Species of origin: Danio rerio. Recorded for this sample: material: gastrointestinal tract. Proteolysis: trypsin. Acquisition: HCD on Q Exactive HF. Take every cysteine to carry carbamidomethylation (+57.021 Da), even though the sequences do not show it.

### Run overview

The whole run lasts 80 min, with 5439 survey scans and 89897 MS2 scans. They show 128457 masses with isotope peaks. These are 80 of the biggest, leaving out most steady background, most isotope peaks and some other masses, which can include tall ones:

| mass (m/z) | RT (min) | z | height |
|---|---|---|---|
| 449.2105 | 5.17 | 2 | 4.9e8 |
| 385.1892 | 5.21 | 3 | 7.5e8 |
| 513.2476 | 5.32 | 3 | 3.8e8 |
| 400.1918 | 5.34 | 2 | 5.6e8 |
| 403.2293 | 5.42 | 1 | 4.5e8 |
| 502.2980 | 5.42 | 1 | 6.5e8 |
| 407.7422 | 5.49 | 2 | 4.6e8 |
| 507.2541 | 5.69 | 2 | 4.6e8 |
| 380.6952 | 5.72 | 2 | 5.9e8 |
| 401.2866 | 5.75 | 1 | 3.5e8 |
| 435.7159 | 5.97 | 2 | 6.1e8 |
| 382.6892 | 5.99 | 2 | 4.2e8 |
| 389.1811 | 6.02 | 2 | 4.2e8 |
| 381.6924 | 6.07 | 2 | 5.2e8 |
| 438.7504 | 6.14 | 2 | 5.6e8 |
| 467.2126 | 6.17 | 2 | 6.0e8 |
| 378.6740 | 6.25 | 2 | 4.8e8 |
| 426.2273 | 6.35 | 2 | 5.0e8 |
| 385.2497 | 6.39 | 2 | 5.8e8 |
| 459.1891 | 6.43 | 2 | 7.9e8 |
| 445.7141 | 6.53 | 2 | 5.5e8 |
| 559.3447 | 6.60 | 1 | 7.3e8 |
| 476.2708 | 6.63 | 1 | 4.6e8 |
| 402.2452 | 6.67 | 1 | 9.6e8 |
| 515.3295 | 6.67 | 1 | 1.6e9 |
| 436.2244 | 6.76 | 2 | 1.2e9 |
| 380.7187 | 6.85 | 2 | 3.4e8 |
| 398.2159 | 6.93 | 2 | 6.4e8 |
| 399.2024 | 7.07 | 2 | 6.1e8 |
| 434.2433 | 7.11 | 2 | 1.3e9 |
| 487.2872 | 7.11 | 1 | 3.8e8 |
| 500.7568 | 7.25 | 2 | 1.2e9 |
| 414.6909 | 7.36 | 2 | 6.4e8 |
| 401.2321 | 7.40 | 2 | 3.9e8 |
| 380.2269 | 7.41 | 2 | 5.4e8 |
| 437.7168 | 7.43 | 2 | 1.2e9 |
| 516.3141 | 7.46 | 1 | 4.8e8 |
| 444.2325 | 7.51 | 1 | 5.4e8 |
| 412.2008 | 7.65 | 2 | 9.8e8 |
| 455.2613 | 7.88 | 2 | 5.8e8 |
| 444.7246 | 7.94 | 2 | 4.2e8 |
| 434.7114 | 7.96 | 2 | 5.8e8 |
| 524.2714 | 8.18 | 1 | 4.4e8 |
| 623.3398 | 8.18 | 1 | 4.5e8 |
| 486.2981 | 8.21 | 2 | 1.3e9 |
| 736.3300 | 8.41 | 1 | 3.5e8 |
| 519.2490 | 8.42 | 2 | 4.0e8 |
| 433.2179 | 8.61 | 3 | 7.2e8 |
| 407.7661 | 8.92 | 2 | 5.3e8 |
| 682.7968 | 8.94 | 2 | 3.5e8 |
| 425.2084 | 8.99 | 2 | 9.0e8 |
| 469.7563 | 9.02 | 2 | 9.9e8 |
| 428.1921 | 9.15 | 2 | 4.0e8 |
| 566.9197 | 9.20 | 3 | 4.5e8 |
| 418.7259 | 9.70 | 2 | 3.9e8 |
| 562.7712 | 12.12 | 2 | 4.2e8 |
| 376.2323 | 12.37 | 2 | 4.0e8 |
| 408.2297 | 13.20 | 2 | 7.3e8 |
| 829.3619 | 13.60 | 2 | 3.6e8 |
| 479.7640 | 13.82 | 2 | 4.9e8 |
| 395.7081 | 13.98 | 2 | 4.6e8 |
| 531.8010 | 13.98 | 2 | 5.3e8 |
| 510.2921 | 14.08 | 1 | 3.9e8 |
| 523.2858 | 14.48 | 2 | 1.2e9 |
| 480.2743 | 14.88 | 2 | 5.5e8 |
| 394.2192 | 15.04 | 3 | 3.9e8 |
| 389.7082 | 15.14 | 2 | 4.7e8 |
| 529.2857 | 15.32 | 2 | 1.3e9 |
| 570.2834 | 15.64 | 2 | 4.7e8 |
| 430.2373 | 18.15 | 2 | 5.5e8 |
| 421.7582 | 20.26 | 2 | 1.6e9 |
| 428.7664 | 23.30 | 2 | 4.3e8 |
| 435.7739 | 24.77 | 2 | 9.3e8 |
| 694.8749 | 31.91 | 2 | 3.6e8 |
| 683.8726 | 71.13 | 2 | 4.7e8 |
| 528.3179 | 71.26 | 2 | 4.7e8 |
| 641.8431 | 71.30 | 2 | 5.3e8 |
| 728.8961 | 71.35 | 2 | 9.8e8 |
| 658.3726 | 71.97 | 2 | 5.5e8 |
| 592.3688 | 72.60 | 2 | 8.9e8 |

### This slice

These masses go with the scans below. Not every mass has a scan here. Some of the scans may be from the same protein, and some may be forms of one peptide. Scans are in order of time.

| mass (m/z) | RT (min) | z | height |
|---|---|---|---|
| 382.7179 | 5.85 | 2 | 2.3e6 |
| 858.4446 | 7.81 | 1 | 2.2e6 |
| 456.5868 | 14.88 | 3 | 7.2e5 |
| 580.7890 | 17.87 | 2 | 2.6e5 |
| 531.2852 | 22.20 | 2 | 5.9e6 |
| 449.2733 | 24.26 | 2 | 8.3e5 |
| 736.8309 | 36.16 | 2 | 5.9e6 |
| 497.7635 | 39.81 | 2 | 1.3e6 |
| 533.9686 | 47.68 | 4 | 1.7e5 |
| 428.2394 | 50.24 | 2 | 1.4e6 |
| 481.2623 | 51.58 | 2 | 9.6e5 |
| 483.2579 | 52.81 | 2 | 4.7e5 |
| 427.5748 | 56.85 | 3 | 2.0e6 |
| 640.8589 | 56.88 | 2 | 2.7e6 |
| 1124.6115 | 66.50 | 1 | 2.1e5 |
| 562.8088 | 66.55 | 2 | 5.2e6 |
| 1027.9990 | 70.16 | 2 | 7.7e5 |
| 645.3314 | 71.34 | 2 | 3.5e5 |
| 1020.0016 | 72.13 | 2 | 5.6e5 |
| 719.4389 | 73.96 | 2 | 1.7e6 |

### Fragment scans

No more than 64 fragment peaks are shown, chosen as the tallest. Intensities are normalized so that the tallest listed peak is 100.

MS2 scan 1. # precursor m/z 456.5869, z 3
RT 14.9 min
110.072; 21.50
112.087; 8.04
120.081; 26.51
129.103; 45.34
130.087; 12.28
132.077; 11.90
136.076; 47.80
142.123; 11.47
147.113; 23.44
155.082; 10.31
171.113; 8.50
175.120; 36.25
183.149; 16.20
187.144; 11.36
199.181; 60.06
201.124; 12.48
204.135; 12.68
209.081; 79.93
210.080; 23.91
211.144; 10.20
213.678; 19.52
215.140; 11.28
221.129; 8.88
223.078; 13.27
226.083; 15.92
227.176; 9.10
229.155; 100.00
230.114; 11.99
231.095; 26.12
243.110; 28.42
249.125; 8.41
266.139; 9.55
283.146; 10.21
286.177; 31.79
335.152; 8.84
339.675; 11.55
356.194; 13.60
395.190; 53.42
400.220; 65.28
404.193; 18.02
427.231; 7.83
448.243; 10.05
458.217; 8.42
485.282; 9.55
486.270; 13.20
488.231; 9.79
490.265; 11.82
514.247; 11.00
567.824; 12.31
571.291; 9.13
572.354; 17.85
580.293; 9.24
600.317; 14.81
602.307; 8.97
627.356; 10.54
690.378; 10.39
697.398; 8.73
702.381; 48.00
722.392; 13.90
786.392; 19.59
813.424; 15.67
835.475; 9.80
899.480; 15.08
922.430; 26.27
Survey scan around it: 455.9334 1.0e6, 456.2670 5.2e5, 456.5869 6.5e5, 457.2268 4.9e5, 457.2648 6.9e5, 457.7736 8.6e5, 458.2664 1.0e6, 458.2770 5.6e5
Assignment: no peptide assigned

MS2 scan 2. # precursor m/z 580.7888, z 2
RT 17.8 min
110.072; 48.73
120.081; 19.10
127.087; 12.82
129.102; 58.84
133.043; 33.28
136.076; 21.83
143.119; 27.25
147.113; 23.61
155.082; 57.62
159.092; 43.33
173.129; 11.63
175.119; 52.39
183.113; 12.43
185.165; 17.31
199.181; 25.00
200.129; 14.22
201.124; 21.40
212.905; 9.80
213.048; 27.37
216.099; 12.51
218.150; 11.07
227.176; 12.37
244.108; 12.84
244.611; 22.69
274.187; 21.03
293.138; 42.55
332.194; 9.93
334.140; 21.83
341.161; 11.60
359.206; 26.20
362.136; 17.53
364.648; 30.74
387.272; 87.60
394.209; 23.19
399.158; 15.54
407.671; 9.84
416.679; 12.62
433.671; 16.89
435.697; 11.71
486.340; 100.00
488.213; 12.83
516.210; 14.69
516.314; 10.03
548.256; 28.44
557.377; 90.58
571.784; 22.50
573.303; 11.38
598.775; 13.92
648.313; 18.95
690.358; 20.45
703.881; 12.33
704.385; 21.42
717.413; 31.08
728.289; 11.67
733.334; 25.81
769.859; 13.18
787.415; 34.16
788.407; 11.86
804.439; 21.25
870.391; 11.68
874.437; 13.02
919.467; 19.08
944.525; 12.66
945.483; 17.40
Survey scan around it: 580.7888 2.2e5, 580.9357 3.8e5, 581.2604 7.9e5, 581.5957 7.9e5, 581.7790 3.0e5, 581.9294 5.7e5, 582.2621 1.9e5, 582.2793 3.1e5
Assignment: QSASPPSFSPR
Confidence: 80%
Not ruled out: none of these, 20%
Assigned peaks: 175.119 y1, 787.415 y7, 359.206 y3, 394.209 y7++, 571.784 precursor-H2O++, 690.358 y6, 120.081 imm(F), 945.483 y9, 874.437 y8, 216.099 b2

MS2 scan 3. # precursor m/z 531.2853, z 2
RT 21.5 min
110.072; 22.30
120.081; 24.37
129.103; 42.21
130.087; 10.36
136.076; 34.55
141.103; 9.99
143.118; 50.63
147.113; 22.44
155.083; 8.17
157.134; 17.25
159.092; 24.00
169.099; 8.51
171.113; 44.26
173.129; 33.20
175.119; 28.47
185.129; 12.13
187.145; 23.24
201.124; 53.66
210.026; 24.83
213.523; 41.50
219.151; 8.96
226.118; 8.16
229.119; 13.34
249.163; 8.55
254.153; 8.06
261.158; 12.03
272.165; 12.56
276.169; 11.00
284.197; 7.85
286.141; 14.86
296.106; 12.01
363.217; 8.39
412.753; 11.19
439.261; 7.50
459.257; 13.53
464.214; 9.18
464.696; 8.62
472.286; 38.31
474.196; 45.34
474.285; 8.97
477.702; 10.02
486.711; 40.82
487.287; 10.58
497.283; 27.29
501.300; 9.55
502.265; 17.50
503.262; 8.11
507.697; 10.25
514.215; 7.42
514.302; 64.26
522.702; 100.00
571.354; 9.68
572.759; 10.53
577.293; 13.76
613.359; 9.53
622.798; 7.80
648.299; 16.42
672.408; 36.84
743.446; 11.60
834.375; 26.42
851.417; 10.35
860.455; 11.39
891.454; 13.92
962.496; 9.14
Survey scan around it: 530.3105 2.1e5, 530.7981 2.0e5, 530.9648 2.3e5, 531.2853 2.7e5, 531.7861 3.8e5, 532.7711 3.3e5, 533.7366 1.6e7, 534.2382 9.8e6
Assignment: VADYVPGVNK
Confidence: 99%
Assigned peaks: 514.302 y5, 143.118 a2, 171.113 b2, 129.103 y1-H2O, 136.076 imm(Y), 147.113 y1, 286.141 b3, 891.454 y8, 261.158 y2, 130.087 y1-NH3, 613.359 y6, 962.496 y9, 254.153 int. VPG

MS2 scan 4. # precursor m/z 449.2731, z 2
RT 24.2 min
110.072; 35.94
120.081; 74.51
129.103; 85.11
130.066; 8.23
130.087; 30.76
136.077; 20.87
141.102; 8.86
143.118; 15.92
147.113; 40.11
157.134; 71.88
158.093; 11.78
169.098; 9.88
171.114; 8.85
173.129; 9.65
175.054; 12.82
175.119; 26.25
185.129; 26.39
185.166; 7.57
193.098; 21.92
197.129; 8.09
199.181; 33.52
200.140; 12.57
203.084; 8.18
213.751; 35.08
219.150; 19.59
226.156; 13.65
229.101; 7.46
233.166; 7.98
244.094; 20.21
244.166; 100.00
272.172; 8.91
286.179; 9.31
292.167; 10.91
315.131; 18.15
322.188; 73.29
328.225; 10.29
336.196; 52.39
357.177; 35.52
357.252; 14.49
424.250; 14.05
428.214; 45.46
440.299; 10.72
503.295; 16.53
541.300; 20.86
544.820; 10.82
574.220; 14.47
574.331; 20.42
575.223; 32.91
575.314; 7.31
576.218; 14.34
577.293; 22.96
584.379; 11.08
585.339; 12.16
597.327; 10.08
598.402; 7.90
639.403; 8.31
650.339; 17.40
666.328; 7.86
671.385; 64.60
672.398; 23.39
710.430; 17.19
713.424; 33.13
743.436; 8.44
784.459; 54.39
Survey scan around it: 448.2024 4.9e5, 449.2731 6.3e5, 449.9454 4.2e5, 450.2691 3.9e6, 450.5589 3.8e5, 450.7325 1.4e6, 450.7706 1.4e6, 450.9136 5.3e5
Assignment: IADQIIPK
Confidence: 99%
Assigned peaks: 244.166 y2, 129.103 y1-H2O, 157.134 a2, 784.459 y7, 428.214 b4, 147.113 y1, 357.177 int. DQI, 713.424 y6, 130.087 y1-NH3, 185.129 b2, 541.300 b5, 315.131 int. ADQ, 357.252 y3, 226.156 y2-H2O

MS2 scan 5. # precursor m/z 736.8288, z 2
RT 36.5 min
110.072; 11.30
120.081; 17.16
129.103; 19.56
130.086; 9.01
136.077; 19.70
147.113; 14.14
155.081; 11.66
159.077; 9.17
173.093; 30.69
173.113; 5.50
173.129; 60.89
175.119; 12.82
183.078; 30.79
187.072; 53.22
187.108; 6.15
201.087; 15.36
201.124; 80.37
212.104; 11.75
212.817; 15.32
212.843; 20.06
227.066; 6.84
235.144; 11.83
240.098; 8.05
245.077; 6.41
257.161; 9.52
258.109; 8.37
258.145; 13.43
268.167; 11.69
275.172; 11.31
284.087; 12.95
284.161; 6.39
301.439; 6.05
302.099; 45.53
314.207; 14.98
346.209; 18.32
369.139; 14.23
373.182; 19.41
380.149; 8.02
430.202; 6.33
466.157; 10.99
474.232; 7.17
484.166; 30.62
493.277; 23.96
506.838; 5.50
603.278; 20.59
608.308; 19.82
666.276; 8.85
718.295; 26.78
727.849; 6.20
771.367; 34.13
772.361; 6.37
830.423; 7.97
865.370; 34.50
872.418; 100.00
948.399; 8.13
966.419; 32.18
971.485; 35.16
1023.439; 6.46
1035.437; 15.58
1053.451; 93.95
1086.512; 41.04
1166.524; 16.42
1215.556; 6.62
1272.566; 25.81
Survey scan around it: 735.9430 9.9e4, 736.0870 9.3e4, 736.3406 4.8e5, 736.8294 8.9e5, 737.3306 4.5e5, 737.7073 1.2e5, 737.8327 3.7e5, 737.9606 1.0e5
Assignment: EAGEDVTYDFAQK
Confidence: 99%
Assigned peaks: 872.418 y7, 201.124 int. VT, 173.129 int. VT-CO, 187.072 int. GE, 302.099 int. GED, 1086.512 y9, 971.485 y8, 771.367 y6, 183.078 b2-H2O, 173.093 a2, 484.166 b5-H2O, 1272.566 y11, 493.277 y4, 608.308 y5, 136.077 imm(Y), 129.103 y1-H2O, 346.209 y3, 120.081 imm(F), 201.087 b2, 369.139 b4-H2O, 147.113 y1, 258.145 y2-NH3, 284.087 int. GED-H2O, 275.172 y2, 257.161 y2-H2O, 159.077 int. GE-CO, 130.086 y1-NH3, 258.109 b3, 240.098 b3-H2O, 380.149 int. TYD, 227.066 int. ED-H2O, 1215.556 y10, 245.077 int. ED

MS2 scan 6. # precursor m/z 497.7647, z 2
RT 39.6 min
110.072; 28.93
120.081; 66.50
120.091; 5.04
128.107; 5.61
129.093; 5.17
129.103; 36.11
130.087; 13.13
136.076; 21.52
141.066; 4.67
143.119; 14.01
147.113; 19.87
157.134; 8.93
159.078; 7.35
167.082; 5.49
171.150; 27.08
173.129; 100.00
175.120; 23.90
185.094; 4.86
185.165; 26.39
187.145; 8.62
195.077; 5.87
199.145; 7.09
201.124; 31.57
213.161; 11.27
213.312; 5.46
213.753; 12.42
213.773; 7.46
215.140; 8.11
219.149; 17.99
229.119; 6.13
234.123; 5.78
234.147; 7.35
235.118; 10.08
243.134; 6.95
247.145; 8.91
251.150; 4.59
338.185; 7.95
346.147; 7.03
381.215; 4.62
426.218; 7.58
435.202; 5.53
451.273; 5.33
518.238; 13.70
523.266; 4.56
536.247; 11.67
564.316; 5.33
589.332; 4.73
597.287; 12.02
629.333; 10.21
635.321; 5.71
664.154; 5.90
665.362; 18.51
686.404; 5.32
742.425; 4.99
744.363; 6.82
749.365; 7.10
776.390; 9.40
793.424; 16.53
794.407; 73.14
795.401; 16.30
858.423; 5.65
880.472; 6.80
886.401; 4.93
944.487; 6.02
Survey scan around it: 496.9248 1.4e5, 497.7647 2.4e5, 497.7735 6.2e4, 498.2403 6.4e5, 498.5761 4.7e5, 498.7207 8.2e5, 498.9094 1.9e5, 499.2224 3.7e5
Assignment: TVETLFER
Confidence: 95%
Assigned peaks: 173.129 a2, 794.407 y6, 120.081 imm(F), 201.124 b2, 175.120 y1, 665.362 y5, 776.390 y6-H2O, 564.316 y4
Looks chimeric with: HPEATVNFSEFSK/3 at m/z 498.24, with 147.113 y1, 234.147 y2, 235.118 b2, 381.215 y3, 435.202 b4, 536.247 b5, 597.287 y5, 635.321 b6, 744.363 y6, 749.365 b7

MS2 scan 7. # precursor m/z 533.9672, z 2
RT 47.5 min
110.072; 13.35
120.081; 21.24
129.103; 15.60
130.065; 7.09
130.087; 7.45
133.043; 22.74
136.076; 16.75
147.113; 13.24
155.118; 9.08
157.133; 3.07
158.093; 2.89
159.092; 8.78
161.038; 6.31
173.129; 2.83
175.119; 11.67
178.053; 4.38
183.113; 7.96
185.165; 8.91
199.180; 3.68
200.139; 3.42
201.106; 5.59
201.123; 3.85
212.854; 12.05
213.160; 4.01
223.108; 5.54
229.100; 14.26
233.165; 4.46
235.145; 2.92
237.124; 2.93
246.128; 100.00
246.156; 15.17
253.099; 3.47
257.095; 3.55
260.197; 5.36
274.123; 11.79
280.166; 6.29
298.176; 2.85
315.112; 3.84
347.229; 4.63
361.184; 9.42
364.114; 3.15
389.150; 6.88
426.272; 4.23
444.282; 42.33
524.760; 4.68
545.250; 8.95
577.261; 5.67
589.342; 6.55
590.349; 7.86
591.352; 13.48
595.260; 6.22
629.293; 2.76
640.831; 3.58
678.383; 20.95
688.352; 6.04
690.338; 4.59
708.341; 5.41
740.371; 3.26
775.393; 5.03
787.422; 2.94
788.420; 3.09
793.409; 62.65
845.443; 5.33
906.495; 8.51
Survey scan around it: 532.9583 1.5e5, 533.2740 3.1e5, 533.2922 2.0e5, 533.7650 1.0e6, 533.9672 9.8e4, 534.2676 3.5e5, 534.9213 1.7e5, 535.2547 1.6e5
Assignment: not identified

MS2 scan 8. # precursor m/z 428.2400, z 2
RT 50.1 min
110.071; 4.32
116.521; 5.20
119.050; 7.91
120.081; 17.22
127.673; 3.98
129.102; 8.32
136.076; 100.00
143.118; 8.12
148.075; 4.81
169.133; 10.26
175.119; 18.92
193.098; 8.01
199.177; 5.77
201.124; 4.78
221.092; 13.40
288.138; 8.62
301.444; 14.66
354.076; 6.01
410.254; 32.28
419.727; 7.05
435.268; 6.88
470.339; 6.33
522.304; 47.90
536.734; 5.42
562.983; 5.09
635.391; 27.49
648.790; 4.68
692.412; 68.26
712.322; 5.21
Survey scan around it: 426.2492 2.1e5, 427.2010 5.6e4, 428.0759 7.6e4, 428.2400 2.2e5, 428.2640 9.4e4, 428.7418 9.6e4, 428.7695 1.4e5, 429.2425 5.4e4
Assignment: YGISFIR
Confidence: 99%
Assigned peaks: 136.076 imm(Y), 692.412 y6, 522.304 y4, 635.391 y5, 175.119 y1, 120.081 imm(F), 221.092 b2, 193.098 a2, 419.727 precursor-NH3++, 435.268 y3, 201.124 int. IS

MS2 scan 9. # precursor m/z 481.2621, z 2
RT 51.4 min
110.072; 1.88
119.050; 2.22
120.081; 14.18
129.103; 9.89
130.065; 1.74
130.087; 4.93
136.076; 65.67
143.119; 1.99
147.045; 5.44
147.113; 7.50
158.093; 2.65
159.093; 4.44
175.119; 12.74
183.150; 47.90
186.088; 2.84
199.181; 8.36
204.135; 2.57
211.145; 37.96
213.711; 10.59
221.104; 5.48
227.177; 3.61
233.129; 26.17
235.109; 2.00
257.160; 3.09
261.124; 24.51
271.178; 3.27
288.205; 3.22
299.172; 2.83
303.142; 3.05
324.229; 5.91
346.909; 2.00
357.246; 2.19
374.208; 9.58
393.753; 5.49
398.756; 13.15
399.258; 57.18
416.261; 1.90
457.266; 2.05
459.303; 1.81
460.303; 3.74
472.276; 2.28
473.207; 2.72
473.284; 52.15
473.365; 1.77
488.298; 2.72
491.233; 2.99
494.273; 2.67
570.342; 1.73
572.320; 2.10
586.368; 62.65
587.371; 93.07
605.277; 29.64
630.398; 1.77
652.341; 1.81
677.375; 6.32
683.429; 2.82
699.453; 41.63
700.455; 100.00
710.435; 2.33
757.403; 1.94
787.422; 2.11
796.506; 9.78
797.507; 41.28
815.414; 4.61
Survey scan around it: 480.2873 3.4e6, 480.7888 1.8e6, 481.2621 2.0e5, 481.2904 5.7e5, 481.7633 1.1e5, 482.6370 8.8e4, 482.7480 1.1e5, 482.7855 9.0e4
Assignment: not identified
A peptide near this m/z would explain some peaks: YPLIGQLR/2 at m/z 480.29, with 175.119 y1, 261.124 b2, 288.205 y2, 374.208 b3, 416.261 y3, 473.284 y4, 586.368 y5, 699.453 y6, 796.506 y7

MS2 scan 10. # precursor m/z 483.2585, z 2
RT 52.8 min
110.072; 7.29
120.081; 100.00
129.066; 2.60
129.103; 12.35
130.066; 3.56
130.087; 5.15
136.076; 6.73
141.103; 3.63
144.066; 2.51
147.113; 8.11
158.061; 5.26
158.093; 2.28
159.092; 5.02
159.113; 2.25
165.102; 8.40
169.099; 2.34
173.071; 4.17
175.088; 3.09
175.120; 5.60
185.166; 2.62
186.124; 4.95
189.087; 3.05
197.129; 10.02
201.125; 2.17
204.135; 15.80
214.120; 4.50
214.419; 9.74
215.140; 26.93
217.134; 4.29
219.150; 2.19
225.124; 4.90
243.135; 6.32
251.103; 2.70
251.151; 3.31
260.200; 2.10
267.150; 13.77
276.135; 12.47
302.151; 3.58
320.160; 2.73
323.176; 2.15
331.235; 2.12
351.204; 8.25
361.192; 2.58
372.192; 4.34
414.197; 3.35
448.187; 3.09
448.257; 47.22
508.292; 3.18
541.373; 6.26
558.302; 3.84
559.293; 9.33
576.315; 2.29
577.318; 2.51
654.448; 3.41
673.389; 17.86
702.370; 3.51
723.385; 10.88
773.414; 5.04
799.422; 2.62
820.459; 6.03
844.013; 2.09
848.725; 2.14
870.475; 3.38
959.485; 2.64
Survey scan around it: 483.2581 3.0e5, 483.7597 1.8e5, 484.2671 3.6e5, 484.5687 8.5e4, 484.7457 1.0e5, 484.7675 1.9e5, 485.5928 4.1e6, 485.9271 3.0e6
Assignment: ELFQPFGK
Confidence: 99%
Assigned peaks: 120.081 imm(F), 448.257 y4, 215.140 a2, 204.135 y2, 276.135 int. FQ, 129.103 y1-H2O, 723.385 y6, 559.293 y5-NH3, 351.204 y3, 147.113 y1, 243.135 b2, 130.087 y1-NH3, 186.124 y2-H2O, 225.124 b2-H2O, 372.192 b3-H2O, 302.151 int. PFG, 576.315 y5

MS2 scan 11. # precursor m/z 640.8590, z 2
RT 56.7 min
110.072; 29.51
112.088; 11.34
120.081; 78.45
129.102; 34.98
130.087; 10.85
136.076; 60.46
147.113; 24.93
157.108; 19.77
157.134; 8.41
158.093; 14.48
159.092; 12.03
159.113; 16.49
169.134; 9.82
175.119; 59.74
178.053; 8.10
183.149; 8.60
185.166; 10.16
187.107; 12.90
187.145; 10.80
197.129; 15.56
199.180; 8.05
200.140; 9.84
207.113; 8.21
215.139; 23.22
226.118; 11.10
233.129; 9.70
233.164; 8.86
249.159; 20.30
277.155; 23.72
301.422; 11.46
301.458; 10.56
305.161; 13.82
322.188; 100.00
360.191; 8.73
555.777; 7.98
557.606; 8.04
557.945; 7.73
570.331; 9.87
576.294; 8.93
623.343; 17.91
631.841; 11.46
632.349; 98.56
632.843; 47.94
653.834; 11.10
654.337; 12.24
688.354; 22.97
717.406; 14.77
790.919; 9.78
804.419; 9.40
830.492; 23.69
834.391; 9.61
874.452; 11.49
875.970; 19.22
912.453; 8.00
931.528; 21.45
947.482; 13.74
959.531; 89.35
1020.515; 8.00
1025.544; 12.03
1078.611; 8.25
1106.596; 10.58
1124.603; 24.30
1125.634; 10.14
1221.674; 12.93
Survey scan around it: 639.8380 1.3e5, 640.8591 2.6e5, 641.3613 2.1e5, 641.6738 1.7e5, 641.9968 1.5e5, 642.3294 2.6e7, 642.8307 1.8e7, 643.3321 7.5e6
Assignment: RVINSFLEFR
Confidence: 99%
Assigned peaks: 322.188 y2, 632.349 precursor-NH3++, 959.531 b8, 120.081 imm(F), 175.119 y1, 1124.603 y9, 277.155 b5-NH3++, 830.492 b7, 157.108 y1-H2O, 717.406 b6, 158.093 y1-NH3, 305.161 y2-NH3, 1025.544 y8, 112.088 imm(R-NH3), 1106.596 b9, 570.331 b5, 1078.611 a9, 912.453 y7

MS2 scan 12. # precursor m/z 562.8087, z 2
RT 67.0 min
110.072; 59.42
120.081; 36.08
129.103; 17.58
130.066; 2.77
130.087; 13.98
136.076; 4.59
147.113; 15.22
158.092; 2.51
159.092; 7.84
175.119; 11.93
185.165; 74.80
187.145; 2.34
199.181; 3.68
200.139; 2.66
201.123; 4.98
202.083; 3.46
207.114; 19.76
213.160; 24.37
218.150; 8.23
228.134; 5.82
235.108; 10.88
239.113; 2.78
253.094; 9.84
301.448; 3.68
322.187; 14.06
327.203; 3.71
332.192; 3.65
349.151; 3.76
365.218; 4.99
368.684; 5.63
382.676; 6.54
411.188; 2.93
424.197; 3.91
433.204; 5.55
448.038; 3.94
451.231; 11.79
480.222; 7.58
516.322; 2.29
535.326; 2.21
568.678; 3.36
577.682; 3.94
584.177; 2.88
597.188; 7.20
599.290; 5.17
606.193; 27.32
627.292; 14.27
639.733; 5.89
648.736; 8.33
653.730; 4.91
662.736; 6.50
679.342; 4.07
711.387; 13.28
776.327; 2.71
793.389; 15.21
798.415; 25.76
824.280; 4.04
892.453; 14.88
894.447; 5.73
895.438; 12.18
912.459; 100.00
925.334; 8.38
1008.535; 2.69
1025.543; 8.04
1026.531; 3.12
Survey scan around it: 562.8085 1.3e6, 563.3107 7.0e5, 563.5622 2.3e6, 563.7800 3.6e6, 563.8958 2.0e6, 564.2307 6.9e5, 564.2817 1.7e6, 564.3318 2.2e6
Against scan 11, this peptide measures about 156.10 Da lighter. Recurring here: that scan's y1, y2, y7 and y8.
Assignment: VINSFLEFR
Confidence: 99%
Assigned peaks: 912.459 y7, 185.165 a2, 120.081 imm(F), 798.415 y6, 213.160 b2, 207.114 int. SF-CO, 322.187 y2, 711.387 y5, 895.438 y7-NH3, 175.119 y1, 451.231 y3, 235.108 int. SF, 1025.543 y8, 228.134 int. IN, 894.447 y7-H2O, 349.151 int. NSF, 327.203 b3, 202.083 int. NS, 200.139 int. IN-CO, 158.092 y1-NH3

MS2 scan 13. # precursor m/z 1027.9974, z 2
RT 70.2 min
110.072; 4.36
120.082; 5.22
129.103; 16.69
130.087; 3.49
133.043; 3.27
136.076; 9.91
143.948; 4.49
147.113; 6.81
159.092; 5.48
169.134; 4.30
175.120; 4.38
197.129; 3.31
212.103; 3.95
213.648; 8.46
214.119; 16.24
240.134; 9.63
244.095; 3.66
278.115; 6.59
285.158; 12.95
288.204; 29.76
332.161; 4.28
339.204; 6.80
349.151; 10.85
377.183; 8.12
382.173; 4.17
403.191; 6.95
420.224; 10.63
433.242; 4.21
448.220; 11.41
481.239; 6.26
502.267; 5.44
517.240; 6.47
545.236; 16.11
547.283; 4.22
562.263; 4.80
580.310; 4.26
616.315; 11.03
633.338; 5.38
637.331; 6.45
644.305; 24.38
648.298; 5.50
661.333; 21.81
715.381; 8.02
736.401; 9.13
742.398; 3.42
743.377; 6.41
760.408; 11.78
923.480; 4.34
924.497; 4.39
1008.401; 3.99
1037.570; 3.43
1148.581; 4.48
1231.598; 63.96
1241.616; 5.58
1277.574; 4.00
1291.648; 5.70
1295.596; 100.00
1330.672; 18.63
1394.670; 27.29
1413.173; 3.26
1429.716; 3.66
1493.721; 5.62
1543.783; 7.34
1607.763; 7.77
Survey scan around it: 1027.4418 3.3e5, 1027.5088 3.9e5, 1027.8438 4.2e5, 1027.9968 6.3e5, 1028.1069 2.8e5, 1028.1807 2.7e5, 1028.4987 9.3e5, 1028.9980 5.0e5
Assignment: GGVAYNVVPAEM[Oxidation]DVSFDLR
Confidence: 99%
Assigned peaks: 1295.596 y11, 1231.598 y11-CH4SO, 288.204 y2, 1394.670 y12, 644.305 b7-NH3, 661.333 b7, 1330.672 y12-CH4SO, 214.119 b3, 545.236 b6-NH3, 285.158 b4, 760.408 b8, 448.220 b5, 349.151 int. AYN, 420.224 a5, 136.076 imm(Y), 736.401 y6, 377.183 int. YNV, 1607.763 y14, 1543.783 y14-CH4SO, 278.115 int. YN, 637.331 y5, 743.377 b8-NH3, 1493.721 y13, 648.298 y11++, 633.338 a7, 120.082 imm(F), 562.263 b6, 175.120 y1, 169.134 int. VP-CO, 1277.574 y11-H2O, 742.398 b8-H2O, 197.129 int. VP

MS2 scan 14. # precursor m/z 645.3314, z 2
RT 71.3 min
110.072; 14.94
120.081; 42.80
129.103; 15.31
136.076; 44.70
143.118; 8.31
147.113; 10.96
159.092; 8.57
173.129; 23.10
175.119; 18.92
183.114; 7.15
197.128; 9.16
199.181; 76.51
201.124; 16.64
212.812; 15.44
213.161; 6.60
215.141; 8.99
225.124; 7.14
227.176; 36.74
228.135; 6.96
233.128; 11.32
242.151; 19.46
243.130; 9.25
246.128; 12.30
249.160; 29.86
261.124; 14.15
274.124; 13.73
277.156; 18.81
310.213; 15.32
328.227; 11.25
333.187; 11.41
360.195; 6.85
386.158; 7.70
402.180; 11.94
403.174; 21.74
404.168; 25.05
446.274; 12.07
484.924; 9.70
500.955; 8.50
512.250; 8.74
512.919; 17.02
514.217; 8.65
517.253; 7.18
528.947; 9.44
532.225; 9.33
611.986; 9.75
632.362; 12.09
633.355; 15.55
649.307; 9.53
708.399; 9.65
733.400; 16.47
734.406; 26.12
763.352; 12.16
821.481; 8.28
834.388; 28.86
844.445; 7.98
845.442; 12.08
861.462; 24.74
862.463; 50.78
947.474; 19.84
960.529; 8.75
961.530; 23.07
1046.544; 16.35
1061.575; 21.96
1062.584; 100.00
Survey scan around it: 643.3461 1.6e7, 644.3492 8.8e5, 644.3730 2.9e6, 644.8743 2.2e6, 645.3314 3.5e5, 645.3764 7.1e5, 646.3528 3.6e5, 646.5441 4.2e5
Assignment: no confident match
A peptide near this m/z would explain some peaks: LITVQTWLTGR/2 at m/z 644.37, with 175.119 y1, 227.176 b2, 333.187 y3, 446.274 y4, 733.400 y6, 861.462 y7, 960.529 y8, 1061.575 y9

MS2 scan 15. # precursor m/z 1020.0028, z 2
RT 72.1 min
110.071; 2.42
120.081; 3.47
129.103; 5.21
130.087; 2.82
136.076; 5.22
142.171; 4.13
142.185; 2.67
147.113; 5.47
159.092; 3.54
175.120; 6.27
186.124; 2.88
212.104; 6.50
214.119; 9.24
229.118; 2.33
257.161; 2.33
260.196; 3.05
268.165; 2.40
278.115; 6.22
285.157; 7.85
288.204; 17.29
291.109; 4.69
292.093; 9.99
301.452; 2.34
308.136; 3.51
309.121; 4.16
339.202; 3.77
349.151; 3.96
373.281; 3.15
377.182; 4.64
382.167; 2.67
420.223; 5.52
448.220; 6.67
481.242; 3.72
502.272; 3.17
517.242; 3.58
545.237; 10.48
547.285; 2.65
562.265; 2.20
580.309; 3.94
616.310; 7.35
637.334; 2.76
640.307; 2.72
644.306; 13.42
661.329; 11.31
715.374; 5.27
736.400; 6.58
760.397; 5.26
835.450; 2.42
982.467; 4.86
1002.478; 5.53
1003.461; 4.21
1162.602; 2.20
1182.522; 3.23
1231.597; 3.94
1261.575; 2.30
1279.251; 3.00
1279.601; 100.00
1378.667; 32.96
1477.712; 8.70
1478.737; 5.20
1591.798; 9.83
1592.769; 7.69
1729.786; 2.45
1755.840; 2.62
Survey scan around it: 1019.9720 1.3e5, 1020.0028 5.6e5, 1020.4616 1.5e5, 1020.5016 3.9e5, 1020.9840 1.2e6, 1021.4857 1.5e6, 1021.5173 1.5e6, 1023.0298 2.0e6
Relative to scan 13, the neutral mass is about 15.99 Da lighter. Recurring here: scan 13's b5, b6, b7, b8, y1, y2, y5 and y6. Moved by the same mass, divided by the ion's charge: that scan's y11 to 1279.601, y11++ to 640.307, y12 to 1378.667, y13 to 1477.712, y14 to 1591.798.
Assignment: GGVAYNVVPAEMDVSFDLR
Confidence: 99%
Assigned peaks: 1279.601 y11, 1378.667 y12, 288.204 y2, 644.306 b7-NH3, 661.329 b7, 545.237 b6-NH3, 1591.798 y14, 214.119 b3, 1477.712 y13, 285.157 b4, 448.220 b5, 736.400 y6, 175.120 y1, 278.115 int. YN, 420.223 a5, 760.397 b8, 136.076 imm(Y), 982.467 y8, 377.182 int. YNV, 349.151 int. AYN, 120.081 imm(F), 186.124 a3, 637.334 y5, 640.307 y11++, 268.165 int. VPA, 229.118 int. DL, 257.161 a4, 1261.575 y11-H2O, 562.265 b6

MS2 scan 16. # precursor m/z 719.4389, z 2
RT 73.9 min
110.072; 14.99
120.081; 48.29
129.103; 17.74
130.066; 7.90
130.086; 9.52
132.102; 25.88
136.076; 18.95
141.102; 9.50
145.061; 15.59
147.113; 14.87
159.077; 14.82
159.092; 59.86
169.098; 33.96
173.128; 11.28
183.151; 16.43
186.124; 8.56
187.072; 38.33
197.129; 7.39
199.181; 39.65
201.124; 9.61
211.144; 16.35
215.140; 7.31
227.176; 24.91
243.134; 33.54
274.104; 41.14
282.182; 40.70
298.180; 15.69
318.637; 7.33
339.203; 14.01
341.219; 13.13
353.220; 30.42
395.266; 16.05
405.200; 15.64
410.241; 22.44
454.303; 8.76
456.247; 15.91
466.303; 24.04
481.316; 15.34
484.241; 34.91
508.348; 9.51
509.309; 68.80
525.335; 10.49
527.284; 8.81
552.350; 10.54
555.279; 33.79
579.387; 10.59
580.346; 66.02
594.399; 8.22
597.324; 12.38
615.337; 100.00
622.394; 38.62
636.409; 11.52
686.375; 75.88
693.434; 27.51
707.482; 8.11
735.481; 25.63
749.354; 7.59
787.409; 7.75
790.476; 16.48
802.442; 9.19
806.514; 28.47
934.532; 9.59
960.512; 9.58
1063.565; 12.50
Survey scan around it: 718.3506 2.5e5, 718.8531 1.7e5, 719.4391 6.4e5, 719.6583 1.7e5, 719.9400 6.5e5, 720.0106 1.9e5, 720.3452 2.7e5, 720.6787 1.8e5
Assignment: LIPALAGVAPLSAEL as its M+3 isotope
Confidence: 99%
Assigned peaks: 199.181 a2, 243.134 y2-H2O, 806.514 b9, 132.102 y1, 735.481 b8, 227.176 b2, 395.266 b4, 636.409 b7, 579.387 b6, 508.348 b5, 707.482 a8

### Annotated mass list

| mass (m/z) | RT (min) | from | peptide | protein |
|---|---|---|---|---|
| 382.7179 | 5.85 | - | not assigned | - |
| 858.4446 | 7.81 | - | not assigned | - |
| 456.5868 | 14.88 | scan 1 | not assigned | - |
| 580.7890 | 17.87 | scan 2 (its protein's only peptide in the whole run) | QSASPPSFSPR (uncertain) | ap5z1, if the peptide is right (rests on one peptide) |
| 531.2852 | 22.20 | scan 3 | VADYVPGVNK | slc16a10 |
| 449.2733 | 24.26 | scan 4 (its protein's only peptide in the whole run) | IADQIIPK | polr3b (rests on one peptide) |
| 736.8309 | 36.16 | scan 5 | EAGEDVTYDFAQK | acy1 |
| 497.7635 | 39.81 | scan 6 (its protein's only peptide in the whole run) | TVETLFER | mrps6 (rests on one peptide) |
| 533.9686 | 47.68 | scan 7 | not assigned | - |
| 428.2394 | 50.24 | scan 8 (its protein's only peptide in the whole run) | YGISFIR | pcyox1l (rests on one peptide) |
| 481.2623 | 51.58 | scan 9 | not assigned | - |
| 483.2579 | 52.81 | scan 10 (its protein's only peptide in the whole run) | ELFQPFGK | RNA-binding protein 14 (Q6P0G2) (rests on one peptide) |
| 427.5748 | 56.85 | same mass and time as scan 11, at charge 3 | RVINSFLEFR | acy1 |
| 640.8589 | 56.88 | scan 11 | RVINSFLEFR | acy1 |
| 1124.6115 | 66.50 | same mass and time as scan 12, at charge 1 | VINSFLEFR | acy1 |
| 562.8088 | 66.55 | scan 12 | VINSFLEFR | acy1 |
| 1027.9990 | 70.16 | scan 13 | GGVAYNVVPAEM[Oxidation]DVSFDLR | acy1 |
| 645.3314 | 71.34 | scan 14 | not assigned | - |
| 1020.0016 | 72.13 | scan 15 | GGVAYNVVPAEMDVSFDLR | acy1 |
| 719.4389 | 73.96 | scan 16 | LIPALAGVAPLSAEL as its M+3 isotope | acy1 |

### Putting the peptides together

- Scans 5, 11, 12, 13, 15 and 16: 5 peptides of Aminoacylase-1 isoform X1 (acy1, A0AC58IDX9). These scans cover residues 240-249, 277-295, 315-327 and 413-427 of its 427 residues.